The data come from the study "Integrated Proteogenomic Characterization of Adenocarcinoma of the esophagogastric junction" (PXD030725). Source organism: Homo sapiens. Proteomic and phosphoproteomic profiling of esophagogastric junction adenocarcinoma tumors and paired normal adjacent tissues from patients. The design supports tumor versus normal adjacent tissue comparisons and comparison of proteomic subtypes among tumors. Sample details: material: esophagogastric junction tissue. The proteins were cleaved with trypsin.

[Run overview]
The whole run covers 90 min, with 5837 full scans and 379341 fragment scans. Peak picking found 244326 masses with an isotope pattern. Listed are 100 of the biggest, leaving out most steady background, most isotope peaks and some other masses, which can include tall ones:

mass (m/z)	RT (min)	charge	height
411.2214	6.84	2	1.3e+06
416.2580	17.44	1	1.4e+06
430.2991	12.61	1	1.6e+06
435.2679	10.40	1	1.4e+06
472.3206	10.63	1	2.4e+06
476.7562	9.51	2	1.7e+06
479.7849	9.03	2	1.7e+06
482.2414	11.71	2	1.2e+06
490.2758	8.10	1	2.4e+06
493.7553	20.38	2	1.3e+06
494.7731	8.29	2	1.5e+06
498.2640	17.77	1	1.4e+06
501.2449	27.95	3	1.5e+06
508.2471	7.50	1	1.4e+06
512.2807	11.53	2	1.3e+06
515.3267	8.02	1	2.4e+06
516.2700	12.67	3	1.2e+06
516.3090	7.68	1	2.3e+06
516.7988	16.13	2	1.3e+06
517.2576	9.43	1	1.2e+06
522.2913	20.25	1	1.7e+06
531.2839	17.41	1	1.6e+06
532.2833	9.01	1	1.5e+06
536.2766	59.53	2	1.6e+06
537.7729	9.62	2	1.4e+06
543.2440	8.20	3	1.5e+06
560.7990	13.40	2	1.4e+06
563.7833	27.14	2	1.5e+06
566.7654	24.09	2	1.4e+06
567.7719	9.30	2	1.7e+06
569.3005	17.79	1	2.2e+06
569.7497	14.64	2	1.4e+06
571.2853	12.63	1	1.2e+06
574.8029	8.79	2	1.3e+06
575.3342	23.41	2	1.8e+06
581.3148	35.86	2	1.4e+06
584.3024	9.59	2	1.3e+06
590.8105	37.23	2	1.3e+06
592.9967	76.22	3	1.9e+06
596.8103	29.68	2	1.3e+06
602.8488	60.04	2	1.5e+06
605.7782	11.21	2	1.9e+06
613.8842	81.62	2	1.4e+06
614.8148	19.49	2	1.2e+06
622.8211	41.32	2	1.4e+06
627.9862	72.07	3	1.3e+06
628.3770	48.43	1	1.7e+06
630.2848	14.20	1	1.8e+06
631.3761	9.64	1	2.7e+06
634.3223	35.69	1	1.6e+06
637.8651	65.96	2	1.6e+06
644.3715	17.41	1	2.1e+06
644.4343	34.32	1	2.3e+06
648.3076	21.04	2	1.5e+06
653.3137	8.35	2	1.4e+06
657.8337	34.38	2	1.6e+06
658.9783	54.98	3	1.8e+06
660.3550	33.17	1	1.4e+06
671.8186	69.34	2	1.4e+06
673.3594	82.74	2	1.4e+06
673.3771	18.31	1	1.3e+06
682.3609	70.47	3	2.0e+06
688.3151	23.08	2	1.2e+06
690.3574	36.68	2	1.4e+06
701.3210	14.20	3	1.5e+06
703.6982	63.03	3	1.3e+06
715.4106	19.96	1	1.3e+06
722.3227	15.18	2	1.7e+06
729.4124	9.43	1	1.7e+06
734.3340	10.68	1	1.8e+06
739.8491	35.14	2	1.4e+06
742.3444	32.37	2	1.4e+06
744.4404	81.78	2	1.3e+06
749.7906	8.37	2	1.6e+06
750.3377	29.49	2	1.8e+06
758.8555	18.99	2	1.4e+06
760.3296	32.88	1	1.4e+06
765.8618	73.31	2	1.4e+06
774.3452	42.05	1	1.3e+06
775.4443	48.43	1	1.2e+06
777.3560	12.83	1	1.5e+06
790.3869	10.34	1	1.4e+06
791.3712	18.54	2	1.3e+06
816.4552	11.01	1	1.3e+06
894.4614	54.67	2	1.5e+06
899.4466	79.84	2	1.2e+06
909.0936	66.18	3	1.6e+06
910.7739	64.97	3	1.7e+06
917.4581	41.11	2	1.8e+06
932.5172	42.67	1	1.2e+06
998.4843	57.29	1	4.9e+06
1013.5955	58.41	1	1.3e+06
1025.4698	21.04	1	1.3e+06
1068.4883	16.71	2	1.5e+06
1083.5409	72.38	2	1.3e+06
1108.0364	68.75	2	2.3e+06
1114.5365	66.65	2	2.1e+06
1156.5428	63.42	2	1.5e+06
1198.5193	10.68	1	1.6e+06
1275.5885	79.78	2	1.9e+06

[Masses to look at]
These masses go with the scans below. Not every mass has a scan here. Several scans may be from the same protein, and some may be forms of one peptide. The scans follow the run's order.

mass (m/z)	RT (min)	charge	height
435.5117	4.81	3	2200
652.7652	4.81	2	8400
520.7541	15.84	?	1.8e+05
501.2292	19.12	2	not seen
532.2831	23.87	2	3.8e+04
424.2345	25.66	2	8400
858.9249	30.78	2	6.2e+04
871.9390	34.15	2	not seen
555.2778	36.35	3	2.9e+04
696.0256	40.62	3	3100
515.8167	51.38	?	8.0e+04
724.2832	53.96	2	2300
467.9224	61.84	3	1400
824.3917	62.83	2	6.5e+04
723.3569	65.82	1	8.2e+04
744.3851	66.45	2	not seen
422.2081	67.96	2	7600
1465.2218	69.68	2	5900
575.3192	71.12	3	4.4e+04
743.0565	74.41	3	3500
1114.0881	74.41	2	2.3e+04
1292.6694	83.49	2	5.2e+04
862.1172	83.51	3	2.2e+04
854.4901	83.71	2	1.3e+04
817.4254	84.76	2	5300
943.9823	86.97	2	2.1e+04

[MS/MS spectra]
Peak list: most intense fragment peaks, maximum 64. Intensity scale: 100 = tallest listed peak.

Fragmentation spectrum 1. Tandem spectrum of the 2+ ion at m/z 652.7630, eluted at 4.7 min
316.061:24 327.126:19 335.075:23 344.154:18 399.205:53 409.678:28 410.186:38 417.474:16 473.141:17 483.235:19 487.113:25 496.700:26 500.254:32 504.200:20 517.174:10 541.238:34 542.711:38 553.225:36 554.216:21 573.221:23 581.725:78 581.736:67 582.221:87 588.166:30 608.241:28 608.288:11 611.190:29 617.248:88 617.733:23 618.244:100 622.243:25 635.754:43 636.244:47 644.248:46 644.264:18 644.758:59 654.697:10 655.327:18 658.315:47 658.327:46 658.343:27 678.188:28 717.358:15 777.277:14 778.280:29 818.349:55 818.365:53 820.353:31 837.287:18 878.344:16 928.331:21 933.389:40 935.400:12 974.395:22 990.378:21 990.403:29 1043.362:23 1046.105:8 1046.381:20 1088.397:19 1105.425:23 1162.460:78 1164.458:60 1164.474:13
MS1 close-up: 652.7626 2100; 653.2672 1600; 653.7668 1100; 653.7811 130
Fragment matches:
y3 +HSR 399.205
y4 +T 500.254
y6 +GT 658.327
y7 +C(cam) 818.365
y7^2 409.678
y8 +D 933.389
y9 +G 990.403
y10 +D 1105.425
y10^2 553.225
y11 +G 1162.460
y11^2 581.736
y12^2 +A 617.248
y4-NH3 483.235
y10-NH3 1088.397
y11-NH3^2 573.221
y12-H2O^2 608.241
p-NH3^2 644.248
Peptide: AAGDGDC(cam)GTTHSR (very high)
Protein: Triokinase/FMN cyclase (TKFC, Q3LXA3)

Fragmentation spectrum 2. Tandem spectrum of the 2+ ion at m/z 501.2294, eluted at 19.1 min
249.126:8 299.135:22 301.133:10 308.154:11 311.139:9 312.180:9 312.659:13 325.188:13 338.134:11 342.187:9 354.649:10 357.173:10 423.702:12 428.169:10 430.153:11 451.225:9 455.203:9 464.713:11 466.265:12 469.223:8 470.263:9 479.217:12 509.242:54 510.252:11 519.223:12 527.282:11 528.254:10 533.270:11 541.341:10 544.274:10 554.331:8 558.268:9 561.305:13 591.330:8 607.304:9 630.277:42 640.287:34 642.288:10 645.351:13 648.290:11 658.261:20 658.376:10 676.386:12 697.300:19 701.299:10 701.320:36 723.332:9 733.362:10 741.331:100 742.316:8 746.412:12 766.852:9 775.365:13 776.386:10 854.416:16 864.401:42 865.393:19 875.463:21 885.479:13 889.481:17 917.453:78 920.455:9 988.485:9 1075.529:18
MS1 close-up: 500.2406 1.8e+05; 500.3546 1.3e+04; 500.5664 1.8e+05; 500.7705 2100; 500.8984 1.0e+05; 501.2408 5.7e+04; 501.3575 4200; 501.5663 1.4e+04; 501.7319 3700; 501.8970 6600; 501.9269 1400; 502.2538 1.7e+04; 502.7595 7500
Fragment matches:
y4 509.242
y5 +M 640.287
y6 +T 741.331
y7 +I 854.416
y6-H2O 723.332
Peptide: M(ox)ITMYGNR (very high)
Protein: Exportin-7 (XPO7, Q9UIA9)

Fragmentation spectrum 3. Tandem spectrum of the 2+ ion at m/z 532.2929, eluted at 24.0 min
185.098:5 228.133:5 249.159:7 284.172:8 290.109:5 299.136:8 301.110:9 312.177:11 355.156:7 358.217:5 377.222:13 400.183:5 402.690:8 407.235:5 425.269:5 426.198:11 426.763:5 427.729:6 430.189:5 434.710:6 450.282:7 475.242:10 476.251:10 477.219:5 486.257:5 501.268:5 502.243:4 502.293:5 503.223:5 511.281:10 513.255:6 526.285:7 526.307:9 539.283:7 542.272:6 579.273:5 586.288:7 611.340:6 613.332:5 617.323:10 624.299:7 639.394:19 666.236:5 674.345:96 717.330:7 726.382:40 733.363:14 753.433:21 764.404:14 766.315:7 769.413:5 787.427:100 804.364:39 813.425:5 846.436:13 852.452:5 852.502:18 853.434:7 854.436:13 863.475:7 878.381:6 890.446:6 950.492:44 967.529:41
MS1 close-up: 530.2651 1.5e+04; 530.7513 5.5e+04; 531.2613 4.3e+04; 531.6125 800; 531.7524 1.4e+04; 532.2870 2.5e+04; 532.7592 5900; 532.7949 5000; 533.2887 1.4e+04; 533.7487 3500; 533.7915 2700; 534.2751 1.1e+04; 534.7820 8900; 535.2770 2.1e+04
Fragment matches:
y4 502.293
y5 +D 617.323
y6 +G 674.345
y7 +I 787.427
y8 +Y 950.492
y7-H2O 769.413
a2 249.159
internal GDQV 400.183
Peptide: IYIGDQVQK (high)
Protein: Exportin-7 (XPO7, Q9UIA9)

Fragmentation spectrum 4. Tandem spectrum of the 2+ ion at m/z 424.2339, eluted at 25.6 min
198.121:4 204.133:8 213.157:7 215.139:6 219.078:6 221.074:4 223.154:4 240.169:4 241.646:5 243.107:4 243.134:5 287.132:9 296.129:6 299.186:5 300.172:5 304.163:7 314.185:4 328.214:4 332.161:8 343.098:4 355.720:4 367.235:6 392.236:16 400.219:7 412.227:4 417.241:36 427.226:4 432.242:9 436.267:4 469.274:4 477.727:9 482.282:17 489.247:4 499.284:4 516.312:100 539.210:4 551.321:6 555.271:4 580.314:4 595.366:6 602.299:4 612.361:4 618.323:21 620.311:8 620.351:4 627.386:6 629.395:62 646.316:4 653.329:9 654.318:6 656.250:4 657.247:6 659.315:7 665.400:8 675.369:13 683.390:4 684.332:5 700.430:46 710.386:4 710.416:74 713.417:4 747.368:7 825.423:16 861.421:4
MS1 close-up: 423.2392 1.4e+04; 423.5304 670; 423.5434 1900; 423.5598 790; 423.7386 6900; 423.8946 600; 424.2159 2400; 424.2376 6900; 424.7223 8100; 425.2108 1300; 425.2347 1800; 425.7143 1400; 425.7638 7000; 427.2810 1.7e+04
Fragment matches:
y2 +ER 304.163
y3 +L 417.241
y4 +V 516.312
y5 +L 629.395
y6 +A 700.430
b2 +M(ox)A 219.078
b3 +L 332.161
y2-NH3 287.132
y3-NH3 400.219
y4-NH3 499.284
y5-NH3 612.361
p-CH4SO^2 392.236
internal LV 213.157
internal LE-CO 215.139
internal LE 243.134
Peptide: M(ox)ALVLER (very high)
Protein: Triokinase/FMN cyclase (TKFC, Q3LXA3)

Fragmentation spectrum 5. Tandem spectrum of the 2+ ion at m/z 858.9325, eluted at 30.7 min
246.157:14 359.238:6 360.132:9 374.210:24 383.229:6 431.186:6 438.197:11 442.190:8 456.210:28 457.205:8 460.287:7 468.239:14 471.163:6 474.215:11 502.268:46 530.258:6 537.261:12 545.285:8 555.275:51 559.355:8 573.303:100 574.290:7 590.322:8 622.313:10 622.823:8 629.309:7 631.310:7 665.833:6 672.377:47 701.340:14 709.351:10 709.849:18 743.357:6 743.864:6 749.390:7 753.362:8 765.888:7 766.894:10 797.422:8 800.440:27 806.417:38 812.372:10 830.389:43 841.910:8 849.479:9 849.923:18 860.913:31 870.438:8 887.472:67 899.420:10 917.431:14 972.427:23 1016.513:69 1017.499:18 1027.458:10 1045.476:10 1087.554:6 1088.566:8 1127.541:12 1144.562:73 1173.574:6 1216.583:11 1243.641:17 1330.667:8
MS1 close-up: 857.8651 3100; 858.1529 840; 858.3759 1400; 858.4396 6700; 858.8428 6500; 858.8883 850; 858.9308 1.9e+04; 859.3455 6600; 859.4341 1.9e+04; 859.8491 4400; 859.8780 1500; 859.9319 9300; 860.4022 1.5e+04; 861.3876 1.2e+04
Fragment matches:
y2 +AR 246.157
y3 +Q 374.210
y4 +Q 502.268
y5 +A 573.303
y6 +V 672.377
y7 +Q 800.440
y8 +S 887.472
y9 +E 1016.513
y11 +VQ 1243.641
y11^2 622.313
y12 +S 1330.667
y12^2 665.833
y13^2 +S 709.351
y14^2 +L 765.888
b5 474.215
b7 +VQ 701.340
b8 +E 830.389
b9 +S 917.431
b10 +Q 1045.476
b11 +V 1144.562
y8-NH3 870.438
b5-H2O 456.210
b6-H2O 555.275
b8-H2O 812.372
b9-H2O 899.420
b10-H2O 1027.458
b11-NH3 1127.541
p-H2O^2 849.923
Peptide: DALSSVQESQVAQQAR (very high)
Protein: Apolipoprotein C-III (APOC3, P02656)

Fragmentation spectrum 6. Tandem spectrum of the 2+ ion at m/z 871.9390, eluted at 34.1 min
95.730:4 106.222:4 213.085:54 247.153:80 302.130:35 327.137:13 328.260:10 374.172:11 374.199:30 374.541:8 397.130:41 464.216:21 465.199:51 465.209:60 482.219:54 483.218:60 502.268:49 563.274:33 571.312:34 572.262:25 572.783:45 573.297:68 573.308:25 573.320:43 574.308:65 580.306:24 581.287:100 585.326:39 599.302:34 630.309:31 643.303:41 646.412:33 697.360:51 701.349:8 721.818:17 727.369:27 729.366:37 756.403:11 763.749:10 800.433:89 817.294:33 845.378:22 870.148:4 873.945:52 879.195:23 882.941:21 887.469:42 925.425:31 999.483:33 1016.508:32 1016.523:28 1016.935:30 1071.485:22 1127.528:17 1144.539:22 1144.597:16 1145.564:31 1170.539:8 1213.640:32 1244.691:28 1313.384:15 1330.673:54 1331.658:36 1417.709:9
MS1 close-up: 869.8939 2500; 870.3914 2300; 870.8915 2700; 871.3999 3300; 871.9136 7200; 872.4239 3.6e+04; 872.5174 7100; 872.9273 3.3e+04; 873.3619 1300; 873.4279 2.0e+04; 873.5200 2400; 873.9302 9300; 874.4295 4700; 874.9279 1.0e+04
Against scan 5, the neutral mass is about 26.01 Da heavier. Shared peaks include scan 5's y4, y5, y7, y8, y9 and y12. Moved by the same mass: that scan's b7 to 727.369, b10 to 1071.485.
Fragment matches:
y4 502.268
y5 +A 573.308
y7 +QV 800.433
y8 +S 887.469
y9 +E 1016.508
y10^2 +Q 572.783
y12 +SV 1330.673
y13 +S 1417.709
b2 +(+26)-DA 213.085
b6 599.302
b7 +Q 727.369
b10 +ESQ 1071.485
y9-NH3 999.483
y10-NH3 1127.528
b5-H2O 482.219
b6-H2O 581.287
b9-H2O 925.425
Peptide: (+26)-DALSSVQESQVAQQAR (high)
Protein: Apolipoprotein C-III (APOC3, P02656)

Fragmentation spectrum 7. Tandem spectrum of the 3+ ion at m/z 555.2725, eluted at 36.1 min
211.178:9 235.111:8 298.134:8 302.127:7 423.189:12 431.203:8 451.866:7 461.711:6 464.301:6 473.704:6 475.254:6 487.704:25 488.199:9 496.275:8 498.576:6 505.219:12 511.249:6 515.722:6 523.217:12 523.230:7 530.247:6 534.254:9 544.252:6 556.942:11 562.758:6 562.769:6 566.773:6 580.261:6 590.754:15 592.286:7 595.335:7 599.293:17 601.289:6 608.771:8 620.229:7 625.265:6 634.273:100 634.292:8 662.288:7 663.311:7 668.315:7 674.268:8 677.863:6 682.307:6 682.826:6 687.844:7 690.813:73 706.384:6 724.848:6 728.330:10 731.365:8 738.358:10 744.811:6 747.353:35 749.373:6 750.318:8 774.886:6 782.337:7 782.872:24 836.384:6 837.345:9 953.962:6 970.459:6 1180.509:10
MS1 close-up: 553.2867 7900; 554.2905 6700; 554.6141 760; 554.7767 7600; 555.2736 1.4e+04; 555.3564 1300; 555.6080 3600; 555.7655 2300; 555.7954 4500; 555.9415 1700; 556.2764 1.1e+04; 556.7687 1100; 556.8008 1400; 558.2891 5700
Fragment matches:
y4 431.203
y6 +PA 599.293
y7 +E 728.330
y9^2 +GH 461.711
y10^2 +S 505.219
y13 +GGG 1180.509
y13^2 590.754
y14^2 +S 634.273
y15^2 +L 690.813
y16^2 +L 747.353
y16^3 498.576
y17^2 +A 782.872
y14-H2O^2 625.265
y16-H2O^2 738.358
Peptide: VALLSGGGSGHEPAHAGF (very high)
Protein: Triokinase/FMN cyclase (TKFC, Q3LXA3)

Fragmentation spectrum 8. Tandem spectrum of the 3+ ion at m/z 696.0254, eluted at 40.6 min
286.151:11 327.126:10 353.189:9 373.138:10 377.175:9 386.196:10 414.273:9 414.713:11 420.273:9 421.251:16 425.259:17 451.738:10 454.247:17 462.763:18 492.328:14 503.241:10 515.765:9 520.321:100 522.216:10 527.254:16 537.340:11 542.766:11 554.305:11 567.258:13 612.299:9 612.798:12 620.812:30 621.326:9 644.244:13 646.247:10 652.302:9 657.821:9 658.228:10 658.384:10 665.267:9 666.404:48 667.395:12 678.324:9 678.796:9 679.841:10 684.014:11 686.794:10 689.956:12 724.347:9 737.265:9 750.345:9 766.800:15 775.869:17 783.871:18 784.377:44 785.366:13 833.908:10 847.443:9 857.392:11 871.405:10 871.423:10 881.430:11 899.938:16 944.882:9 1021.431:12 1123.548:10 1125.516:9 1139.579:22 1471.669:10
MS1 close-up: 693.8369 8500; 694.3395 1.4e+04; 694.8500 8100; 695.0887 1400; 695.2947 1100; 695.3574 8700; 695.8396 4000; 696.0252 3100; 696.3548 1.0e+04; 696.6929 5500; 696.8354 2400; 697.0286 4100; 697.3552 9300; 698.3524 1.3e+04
Fragment matches:
y3 +HIR 425.259
y5 +LQ 666.404
y9 1139.579
y10^2 +T 620.812
y11^2 +N(deam) 678.324
y13^2 +PN 783.871
b4 421.251
b5 +V 520.321
b16^2 899.938
y10-NH3^2 612.299
y15-NH3^2 881.430
b8-H2O^2 414.713
b10-H2O^2 515.765
a5 492.328
internal PNN(deam) 327.126
y10-NH3^2+i 612.798
Peptide: HGLLVPNN(deam)TTDQELQHIR (moderate) or HGLLVPN(deam)NTTDQELQHIR (very low)
Protein: Eukaryotic translation initiation factor 6 (EIF6, P56537)

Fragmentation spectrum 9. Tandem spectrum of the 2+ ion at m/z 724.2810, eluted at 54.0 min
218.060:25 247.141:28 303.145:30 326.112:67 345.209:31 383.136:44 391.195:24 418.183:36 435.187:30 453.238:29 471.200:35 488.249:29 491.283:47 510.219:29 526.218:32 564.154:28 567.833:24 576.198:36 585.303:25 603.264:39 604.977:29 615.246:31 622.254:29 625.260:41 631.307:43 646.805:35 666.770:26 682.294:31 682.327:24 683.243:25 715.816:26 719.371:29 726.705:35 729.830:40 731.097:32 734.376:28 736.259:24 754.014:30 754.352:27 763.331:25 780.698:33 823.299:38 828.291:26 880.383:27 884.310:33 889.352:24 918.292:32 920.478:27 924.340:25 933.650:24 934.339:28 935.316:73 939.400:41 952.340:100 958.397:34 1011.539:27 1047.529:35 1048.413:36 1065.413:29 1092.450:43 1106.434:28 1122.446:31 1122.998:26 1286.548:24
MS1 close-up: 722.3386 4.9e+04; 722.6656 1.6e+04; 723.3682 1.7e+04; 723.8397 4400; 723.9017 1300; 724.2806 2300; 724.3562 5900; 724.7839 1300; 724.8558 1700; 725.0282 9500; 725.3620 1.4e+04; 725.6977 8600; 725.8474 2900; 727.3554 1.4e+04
Fragment matches:
y2 +C(cam)F 326.112
y3 +G 383.136
y5 +EI 625.260
b4 435.187
b7 +NNC(cam) 823.299
b8 +E 952.340
b9 +I 1065.413
b10 +G 1122.446
b8-H2O 934.339
b8-NH3 935.316
a8 924.340
Peptide: ASFENNC(cam)EIGC(cam)F (moderate)
Protein: Eukaryotic translation initiation factor 6 (EIF6, P56537), if the peptide is right

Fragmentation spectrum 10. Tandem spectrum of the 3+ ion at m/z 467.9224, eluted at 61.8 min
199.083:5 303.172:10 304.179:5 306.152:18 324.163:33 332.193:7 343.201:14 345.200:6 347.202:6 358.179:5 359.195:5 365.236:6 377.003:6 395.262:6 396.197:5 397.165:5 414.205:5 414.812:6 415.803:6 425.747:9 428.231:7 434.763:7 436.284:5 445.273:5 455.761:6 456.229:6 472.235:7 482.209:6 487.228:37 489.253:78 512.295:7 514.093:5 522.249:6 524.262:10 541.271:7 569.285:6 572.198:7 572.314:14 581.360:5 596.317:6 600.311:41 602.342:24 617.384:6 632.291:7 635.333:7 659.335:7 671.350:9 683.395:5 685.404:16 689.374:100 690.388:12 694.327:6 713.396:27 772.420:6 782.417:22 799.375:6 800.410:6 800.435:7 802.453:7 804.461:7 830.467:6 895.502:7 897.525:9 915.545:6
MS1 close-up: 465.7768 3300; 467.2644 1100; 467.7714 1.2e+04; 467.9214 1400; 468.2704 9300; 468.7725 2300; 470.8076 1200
Fragment matches:
y2 +QR 303.172
y3 +W 489.253
y4 +L 602.342
y5 +S 689.374
y6 +L 802.453
y7 +L 915.545
b3 +SVH 324.163
b4 +Y 487.228
b5 +L 600.311
b6 +L 713.396
b7 +S 800.435
y3-NH3 472.235
y5-H2O 671.350
y7-H2O 897.525
b3-H2O 306.152
b7-H2O 782.417
b8-H2O 895.502
a5 572.314
a6 685.404
Peptide: SVHYLLSLWQR (very high)
Protein: Exportin-7 (XPO7, Q9UIA9)

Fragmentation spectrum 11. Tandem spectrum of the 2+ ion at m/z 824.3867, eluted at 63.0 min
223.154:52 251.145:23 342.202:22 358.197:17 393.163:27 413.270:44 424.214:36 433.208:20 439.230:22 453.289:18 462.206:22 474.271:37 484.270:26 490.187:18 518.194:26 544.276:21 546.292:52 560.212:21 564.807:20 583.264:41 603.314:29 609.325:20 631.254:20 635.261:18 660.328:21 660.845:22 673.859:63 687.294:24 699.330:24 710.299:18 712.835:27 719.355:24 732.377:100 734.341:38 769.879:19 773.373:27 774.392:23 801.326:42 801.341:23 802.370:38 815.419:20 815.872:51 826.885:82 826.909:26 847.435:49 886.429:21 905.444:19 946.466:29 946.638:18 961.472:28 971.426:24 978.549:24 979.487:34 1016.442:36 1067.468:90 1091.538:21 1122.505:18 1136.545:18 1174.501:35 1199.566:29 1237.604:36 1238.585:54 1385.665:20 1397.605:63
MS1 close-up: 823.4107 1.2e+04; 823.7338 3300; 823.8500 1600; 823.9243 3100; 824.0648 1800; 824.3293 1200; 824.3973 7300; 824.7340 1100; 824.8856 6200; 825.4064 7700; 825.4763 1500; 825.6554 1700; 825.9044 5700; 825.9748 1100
Fragment matches:
y4 474.271
y5 +E 603.314
y6 +M 734.341
y7 +L 847.435
y7^2 424.214
y8 +N 961.472
y10 +FE 1237.604
y11 +C(cam) 1397.605
b2 +HL 251.145
b5 +C(cam)FE 687.294
b6 +N 801.341
b9 +LME 1174.501
b3-H2O 393.163
a2 223.154
p-NH3^2 815.872
Peptide: HLC(cam)FENLMEGIER (very high)
Protein: Exportin-7 (XPO7, Q9UIA9)

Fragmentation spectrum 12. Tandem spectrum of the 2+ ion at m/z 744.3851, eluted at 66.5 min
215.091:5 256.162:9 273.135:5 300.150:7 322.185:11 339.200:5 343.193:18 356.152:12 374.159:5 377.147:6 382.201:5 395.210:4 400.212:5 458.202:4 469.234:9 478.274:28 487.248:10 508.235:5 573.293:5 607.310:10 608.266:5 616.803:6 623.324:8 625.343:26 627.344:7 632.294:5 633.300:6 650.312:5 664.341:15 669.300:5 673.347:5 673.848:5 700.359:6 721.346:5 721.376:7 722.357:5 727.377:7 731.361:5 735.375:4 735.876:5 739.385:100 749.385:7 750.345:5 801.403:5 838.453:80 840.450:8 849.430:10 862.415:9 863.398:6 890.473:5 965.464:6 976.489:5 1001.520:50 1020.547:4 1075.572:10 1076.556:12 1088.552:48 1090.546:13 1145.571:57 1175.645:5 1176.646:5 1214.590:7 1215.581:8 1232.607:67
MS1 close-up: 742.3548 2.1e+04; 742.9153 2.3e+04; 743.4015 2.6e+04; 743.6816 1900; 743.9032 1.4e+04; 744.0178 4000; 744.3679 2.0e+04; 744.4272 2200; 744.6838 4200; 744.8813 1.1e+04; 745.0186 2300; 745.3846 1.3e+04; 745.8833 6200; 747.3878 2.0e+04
Fragment matches:
y2 +FR 322.185
y4 +GV 478.274
y5 +F 625.343
y6 +N 739.385
y7 +V 838.453
y8 +Y 1001.520
y9 +S 1088.552
y10 +G 1145.571
y10^2 573.293
y11 +S 1232.607
y11^2 616.803
y12^2 +L 673.347
b3 +AAL 256.162
b4 +S 343.193
b5 +G 400.212
b6 +S 487.248
b7 +Y 650.312
b8 +V 749.385
y6-NH3 722.357
y11-H2O 1214.590
y11-NH3 1215.581
y12-H2O^2 664.341
y13-NH3^2 700.359
b6-H2O 469.234
b7-H2O 632.294
b8-H2O 731.361
p-H2O^2 735.375
p-NH3^2 735.876
y12^2+i 673.848
Peptide: AALSGSYVNFGVFR (very high)
Protein: Exportin-7 (XPO7, Q9UIA9)

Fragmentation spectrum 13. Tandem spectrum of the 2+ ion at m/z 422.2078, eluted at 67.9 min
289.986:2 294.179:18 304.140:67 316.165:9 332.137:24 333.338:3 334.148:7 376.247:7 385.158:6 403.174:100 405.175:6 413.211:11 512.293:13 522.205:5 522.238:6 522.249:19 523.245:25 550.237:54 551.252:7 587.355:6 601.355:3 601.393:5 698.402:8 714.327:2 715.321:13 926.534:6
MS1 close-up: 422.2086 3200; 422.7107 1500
Fragment matches:
y2 +FK 294.179
b5 550.237
a5 522.238
p-H2O^2 413.211
Peptide: AM(ox)LAM(ox)FK (low)
Protein: Visual pigment-like receptor peropsin (RRH, O14718), if the peptide is right

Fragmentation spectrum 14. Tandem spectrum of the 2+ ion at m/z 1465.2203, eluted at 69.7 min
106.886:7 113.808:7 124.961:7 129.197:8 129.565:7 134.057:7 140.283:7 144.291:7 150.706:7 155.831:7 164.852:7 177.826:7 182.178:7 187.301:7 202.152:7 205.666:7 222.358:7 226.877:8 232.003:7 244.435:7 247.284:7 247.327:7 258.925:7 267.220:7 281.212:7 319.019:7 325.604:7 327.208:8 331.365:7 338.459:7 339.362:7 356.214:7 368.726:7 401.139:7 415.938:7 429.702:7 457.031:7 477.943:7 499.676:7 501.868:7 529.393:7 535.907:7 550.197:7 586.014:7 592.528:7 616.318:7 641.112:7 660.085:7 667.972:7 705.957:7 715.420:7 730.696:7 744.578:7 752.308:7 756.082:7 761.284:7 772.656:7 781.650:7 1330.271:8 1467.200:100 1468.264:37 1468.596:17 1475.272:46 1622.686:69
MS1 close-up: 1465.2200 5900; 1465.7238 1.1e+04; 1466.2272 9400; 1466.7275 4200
Fragment matches: no ion series assigned
Peptide: not identified

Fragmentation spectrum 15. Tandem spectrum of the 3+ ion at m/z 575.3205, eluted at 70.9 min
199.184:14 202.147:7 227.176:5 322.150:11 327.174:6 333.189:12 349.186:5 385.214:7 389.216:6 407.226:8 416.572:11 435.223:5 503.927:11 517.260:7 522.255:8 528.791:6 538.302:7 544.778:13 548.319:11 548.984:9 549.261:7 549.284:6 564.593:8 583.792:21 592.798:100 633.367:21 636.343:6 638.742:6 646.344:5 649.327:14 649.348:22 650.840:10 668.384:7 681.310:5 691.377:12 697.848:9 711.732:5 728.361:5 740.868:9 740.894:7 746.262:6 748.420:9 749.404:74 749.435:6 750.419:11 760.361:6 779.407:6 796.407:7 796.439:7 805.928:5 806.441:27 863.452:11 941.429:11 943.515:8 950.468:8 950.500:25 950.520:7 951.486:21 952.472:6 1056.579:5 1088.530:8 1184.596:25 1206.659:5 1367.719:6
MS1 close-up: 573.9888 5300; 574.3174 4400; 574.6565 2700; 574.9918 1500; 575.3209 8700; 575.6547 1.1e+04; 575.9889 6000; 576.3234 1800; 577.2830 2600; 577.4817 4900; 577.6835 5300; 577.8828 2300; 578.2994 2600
Fragment matches:
y3 +YPK 407.226
y4 +D 522.255
y6 +LL 748.420
y7 +D 863.452
y8 +S 950.468
y10 +PH 1184.596
y10^2 592.798
y11^2 +I 649.348
y13^2 +LS 749.404
y14^2 +L 805.928
b2 +LL 227.176
b13^2 740.894
y3-H2O 389.216
y10-H2O^2 583.792
a2 199.184
internal PHS 322.150
Peptide: LLLSIPHSDLLDYPK (very high)
Protein: Exportin-7 (XPO7, Q9UIA9)

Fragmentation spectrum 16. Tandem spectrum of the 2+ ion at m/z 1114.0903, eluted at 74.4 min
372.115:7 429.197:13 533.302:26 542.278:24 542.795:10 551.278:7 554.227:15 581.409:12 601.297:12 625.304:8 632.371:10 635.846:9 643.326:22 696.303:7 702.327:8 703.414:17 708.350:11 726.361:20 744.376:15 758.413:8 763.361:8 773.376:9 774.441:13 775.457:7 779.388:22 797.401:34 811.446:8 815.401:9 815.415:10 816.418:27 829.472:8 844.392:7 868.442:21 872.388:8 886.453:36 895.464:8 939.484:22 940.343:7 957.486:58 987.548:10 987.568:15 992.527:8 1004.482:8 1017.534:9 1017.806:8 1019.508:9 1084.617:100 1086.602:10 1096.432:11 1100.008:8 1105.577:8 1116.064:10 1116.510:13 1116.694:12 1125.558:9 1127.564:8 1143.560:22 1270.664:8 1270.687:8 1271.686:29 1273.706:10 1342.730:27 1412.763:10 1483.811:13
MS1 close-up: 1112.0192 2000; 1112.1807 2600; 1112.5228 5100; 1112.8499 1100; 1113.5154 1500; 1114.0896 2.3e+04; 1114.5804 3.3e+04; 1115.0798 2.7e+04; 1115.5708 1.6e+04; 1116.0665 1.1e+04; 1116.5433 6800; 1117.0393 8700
Fragment matches:
y5 533.302
y6 +V 632.371
y7 +A 703.414
y8 +A 774.441
y10 +NV 987.568
y11 +P 1084.617
y12 +W 1270.687
y12^2 635.846
y14 +AA 1412.763
y15 +A 1483.811
b5 542.278
b6 +T 643.326
b7 +T 744.376
b8 +A 815.415
b9 +A 886.453
b10 +A 957.486
b11 +W 1143.560
b7-H2O 726.361
b8-H2O 797.401
b9-H2O 868.442
b10-H2O 939.484
b11-H2O 1125.558
p-NH3^2 1105.577
internal IDAE 429.197
Peptide: LIDAETTAAAWPNVAAVSITGR (very high)
Protein: Triokinase/FMN cyclase (TKFC, Q3LXA3)

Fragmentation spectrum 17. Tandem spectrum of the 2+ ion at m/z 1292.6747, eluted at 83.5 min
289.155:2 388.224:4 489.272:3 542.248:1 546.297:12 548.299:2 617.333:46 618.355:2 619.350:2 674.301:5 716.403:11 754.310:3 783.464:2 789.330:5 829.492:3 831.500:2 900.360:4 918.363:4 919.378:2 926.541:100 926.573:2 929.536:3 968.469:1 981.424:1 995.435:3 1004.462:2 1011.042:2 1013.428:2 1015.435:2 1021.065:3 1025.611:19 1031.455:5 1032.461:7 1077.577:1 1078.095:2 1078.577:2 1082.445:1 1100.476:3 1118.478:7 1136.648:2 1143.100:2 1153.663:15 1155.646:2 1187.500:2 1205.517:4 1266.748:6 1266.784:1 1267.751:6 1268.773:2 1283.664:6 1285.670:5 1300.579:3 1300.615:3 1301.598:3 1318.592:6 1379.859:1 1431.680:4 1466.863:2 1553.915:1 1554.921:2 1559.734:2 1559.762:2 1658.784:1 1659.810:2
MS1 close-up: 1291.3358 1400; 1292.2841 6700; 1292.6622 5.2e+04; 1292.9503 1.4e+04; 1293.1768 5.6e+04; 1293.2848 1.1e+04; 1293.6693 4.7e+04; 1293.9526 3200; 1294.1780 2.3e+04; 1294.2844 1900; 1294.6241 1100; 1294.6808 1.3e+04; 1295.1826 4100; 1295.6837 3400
Fragment matches:
y3 +VNR 388.224
y4 +T 489.272
y5 +G 546.297
y6 +A 617.333
y7 +V 716.403
y8 +L 829.492
y9 +P 926.541
y10 +V 1025.611
y11 +Q 1153.663
y12 +L 1266.748
y13 +L 1379.859
y14 +S 1466.863
y15 +S 1553.915
y20^2 1077.577
b6 674.301
b7 +D 789.330
b8 +E 918.363
b9 +L 1031.455
b10 +S 1118.478
b11 +S 1205.517
b12 +L 1318.592
b13 +L 1431.680
b14 +Q 1559.734
b15 +V 1658.784
y11-NH3 1136.648
y19-H2O^2 1011.042
b8-H2O 900.360
b9-H2O 1013.428
b10-H2O 1100.476
b11-H2O 1187.500
b12-H2O 1300.579
p-H2O^2 1283.664
y12+i 1267.751
y15+i 1554.921
Peptide: TSIEDQDELSSLLQVPLVAGTVNR (very high)
Protein: Eukaryotic translation initiation factor 6 (EIF6, P56537)

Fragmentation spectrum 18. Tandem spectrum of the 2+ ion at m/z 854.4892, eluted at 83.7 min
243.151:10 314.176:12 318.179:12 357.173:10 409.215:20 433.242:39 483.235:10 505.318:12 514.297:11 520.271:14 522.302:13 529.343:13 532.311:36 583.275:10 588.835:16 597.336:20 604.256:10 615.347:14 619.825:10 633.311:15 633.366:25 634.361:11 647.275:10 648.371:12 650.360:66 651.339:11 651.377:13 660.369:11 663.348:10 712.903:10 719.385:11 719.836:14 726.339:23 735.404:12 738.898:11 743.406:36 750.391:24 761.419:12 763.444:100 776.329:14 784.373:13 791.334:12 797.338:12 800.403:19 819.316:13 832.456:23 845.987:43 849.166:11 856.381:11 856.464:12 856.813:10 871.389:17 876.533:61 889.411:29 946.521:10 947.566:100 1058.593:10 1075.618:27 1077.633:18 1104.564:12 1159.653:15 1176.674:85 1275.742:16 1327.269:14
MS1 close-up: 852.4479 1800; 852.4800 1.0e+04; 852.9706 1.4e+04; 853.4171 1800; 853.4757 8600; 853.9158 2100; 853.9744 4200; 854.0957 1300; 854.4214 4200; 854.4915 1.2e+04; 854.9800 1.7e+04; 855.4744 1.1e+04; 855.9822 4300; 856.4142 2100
Fragment matches:
y3 +YAR 409.215
y4 +L 522.302
y5 +Q 650.360
y6 +I 763.444
y7 +L 876.533
y8 +A 947.566
y9 +Q 1075.618
y10 +T 1176.674
y10^2 588.835
y11 +V 1275.742
b4 433.242
b5 +V 532.311
b6 +T 633.366
b7 +Q 761.419
b8 +A 832.456
y9-NH3 1058.593
y10-NH3 1159.653
b5-H2O 514.297
b6-H2O 615.347
b7-H2O 743.406
p-NH3^2 845.987
Peptide: LATFVTQALIQLYAR (very high)
Protein: Exportin-7 (XPO7, Q9UIA9)

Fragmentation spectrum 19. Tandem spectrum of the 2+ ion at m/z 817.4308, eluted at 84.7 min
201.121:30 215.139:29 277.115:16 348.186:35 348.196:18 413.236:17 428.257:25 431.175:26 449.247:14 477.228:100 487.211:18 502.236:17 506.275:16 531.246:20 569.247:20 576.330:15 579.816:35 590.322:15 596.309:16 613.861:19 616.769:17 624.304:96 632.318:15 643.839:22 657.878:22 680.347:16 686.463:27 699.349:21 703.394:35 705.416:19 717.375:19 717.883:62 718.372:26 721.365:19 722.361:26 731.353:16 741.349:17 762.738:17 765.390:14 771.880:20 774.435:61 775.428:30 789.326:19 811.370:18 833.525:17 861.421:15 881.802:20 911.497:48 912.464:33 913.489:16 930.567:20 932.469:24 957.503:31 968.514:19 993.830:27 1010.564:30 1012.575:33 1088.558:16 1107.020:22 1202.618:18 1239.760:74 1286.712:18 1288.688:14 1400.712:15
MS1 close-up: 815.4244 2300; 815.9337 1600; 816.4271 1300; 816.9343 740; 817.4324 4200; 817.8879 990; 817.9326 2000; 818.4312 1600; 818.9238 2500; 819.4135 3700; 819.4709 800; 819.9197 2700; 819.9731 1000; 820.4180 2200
Fragment matches:
y3 +NSK 348.186
y4 +E 477.228
b11^2 643.839
b12 +N 1400.712
Peptide: KVPELPLMNLENSK and a sodium ion in place of a proton (+21.982 Da), position not fixed by the fragments (low)
Protein: Little elongation complex subunit 2 (ICE2, Q659A1), if the peptide is right

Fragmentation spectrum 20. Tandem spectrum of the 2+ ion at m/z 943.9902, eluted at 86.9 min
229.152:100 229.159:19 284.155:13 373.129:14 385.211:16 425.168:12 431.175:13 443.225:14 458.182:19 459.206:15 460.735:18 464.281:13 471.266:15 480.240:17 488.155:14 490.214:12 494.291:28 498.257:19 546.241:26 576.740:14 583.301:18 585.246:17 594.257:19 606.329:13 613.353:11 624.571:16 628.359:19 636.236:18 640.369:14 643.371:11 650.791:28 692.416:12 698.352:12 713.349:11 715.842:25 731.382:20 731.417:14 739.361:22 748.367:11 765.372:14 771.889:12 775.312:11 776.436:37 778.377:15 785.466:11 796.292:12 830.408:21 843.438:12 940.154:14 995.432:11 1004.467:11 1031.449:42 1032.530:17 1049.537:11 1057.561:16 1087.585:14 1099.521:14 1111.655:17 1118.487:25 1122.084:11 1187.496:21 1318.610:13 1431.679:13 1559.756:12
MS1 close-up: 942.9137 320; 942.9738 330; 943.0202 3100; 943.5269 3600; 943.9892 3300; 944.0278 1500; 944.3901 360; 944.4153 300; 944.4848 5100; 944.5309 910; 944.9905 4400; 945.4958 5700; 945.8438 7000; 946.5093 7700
Relative to scan 17, this peptide measures about 697.37 Da lighter. Shared peaks include that scan's b9, b10, b12, b13 and b14.
Fragment matches:
y2 +PL 229.152
b5 546.241
b9 1031.449
b10 +S 1118.487
b12 +SL 1318.610
b13 +L 1431.679
b14 +Q 1559.756
b3-H2O 284.155
b11-H2O 1187.496
Peptide: TSIEDQDELSSLLQVPL (moderate)
Protein: Eukaryotic translation initiation factor 6 (EIF6, P56537), if the peptide is right

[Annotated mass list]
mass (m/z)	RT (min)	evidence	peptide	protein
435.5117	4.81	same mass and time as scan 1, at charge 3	AAGDGDC(cam)GTTHSR	TKFC
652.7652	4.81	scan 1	AAGDGDC(cam)GTTHSR	TKFC
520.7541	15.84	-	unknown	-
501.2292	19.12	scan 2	M(ox)ITMYGNR	XPO7
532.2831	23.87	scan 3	IYIGDQVQK	XPO7
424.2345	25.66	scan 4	M(ox)ALVLER	TKFC
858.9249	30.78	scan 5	DALSSVQESQVAQQAR	APOC3
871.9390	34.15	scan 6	(+26)-DALSSVQESQVAQQAR	APOC3
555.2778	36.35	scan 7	VALLSGGGSGHEPAHAGF	TKFC
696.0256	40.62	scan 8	HGLLVPNN(deam)TTDQELQHIR (site uncertain)	EIF6
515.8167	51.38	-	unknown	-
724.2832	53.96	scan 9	ASFENNC(cam)EIGC(cam)F (uncertain)	EIF6, if the peptide is right
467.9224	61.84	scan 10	SVHYLLSLWQR	XPO7
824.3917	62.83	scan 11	HLC(cam)FENLMEGIER	XPO7
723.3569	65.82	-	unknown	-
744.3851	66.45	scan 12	AALSGSYVNFGVFR	XPO7
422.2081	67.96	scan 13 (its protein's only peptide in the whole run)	AM(ox)LAM(ox)FK (uncertain)	RRH, if the peptide is right (rests on one peptide)
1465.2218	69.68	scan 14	unknown	-
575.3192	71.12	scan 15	LLLSIPHSDLLDYPK	XPO7
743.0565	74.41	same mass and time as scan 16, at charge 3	LIDAETTAAAWPNVAAVSITGR	TKFC
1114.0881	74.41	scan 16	LIDAETTAAAWPNVAAVSITGR	TKFC
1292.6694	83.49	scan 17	TSIEDQDELSSLLQVPLVAGTVNR	EIF6
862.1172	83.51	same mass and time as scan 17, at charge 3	TSIEDQDELSSLLQVPLVAGTVNR	EIF6
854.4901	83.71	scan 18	LATFVTQALIQLYAR	XPO7
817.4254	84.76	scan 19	KVPELPLMNLENSK with a sodium ion in place of a proton (+21.982 Da); the site is not settled (only a guess)	ICE2, if the peptide is right
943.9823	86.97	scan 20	TSIEDQDELSSLLQVPL (uncertain)	EIF6, if the peptide is right

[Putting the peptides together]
- Scans 1, 4, 7 and 16: 4 peptides of Triokinase/FMN cyclase (TKFC, Q3LXA3). These scans cover residues 49-66, 326-347, 374-380 and 398-410 of its 575 residues.
- Scans 2, 3, 10, 11, 12, 15 and 18: 7 peptides of Exportin-7 (XPO7, Q9UIA9). These scans cover residues 100-114, 376-386, 560-568, 805-812, 841-854, 871-885 and 1036-1048 of its 1087 residues.
- Scans 8 and 17: 2 peptides of Eukaryotic translation initiation factor 6 (EIF6, P56537). These scans cover residues 68-85 and 165-188 of its 245 residues. Scans 9 and 20 may belong here too.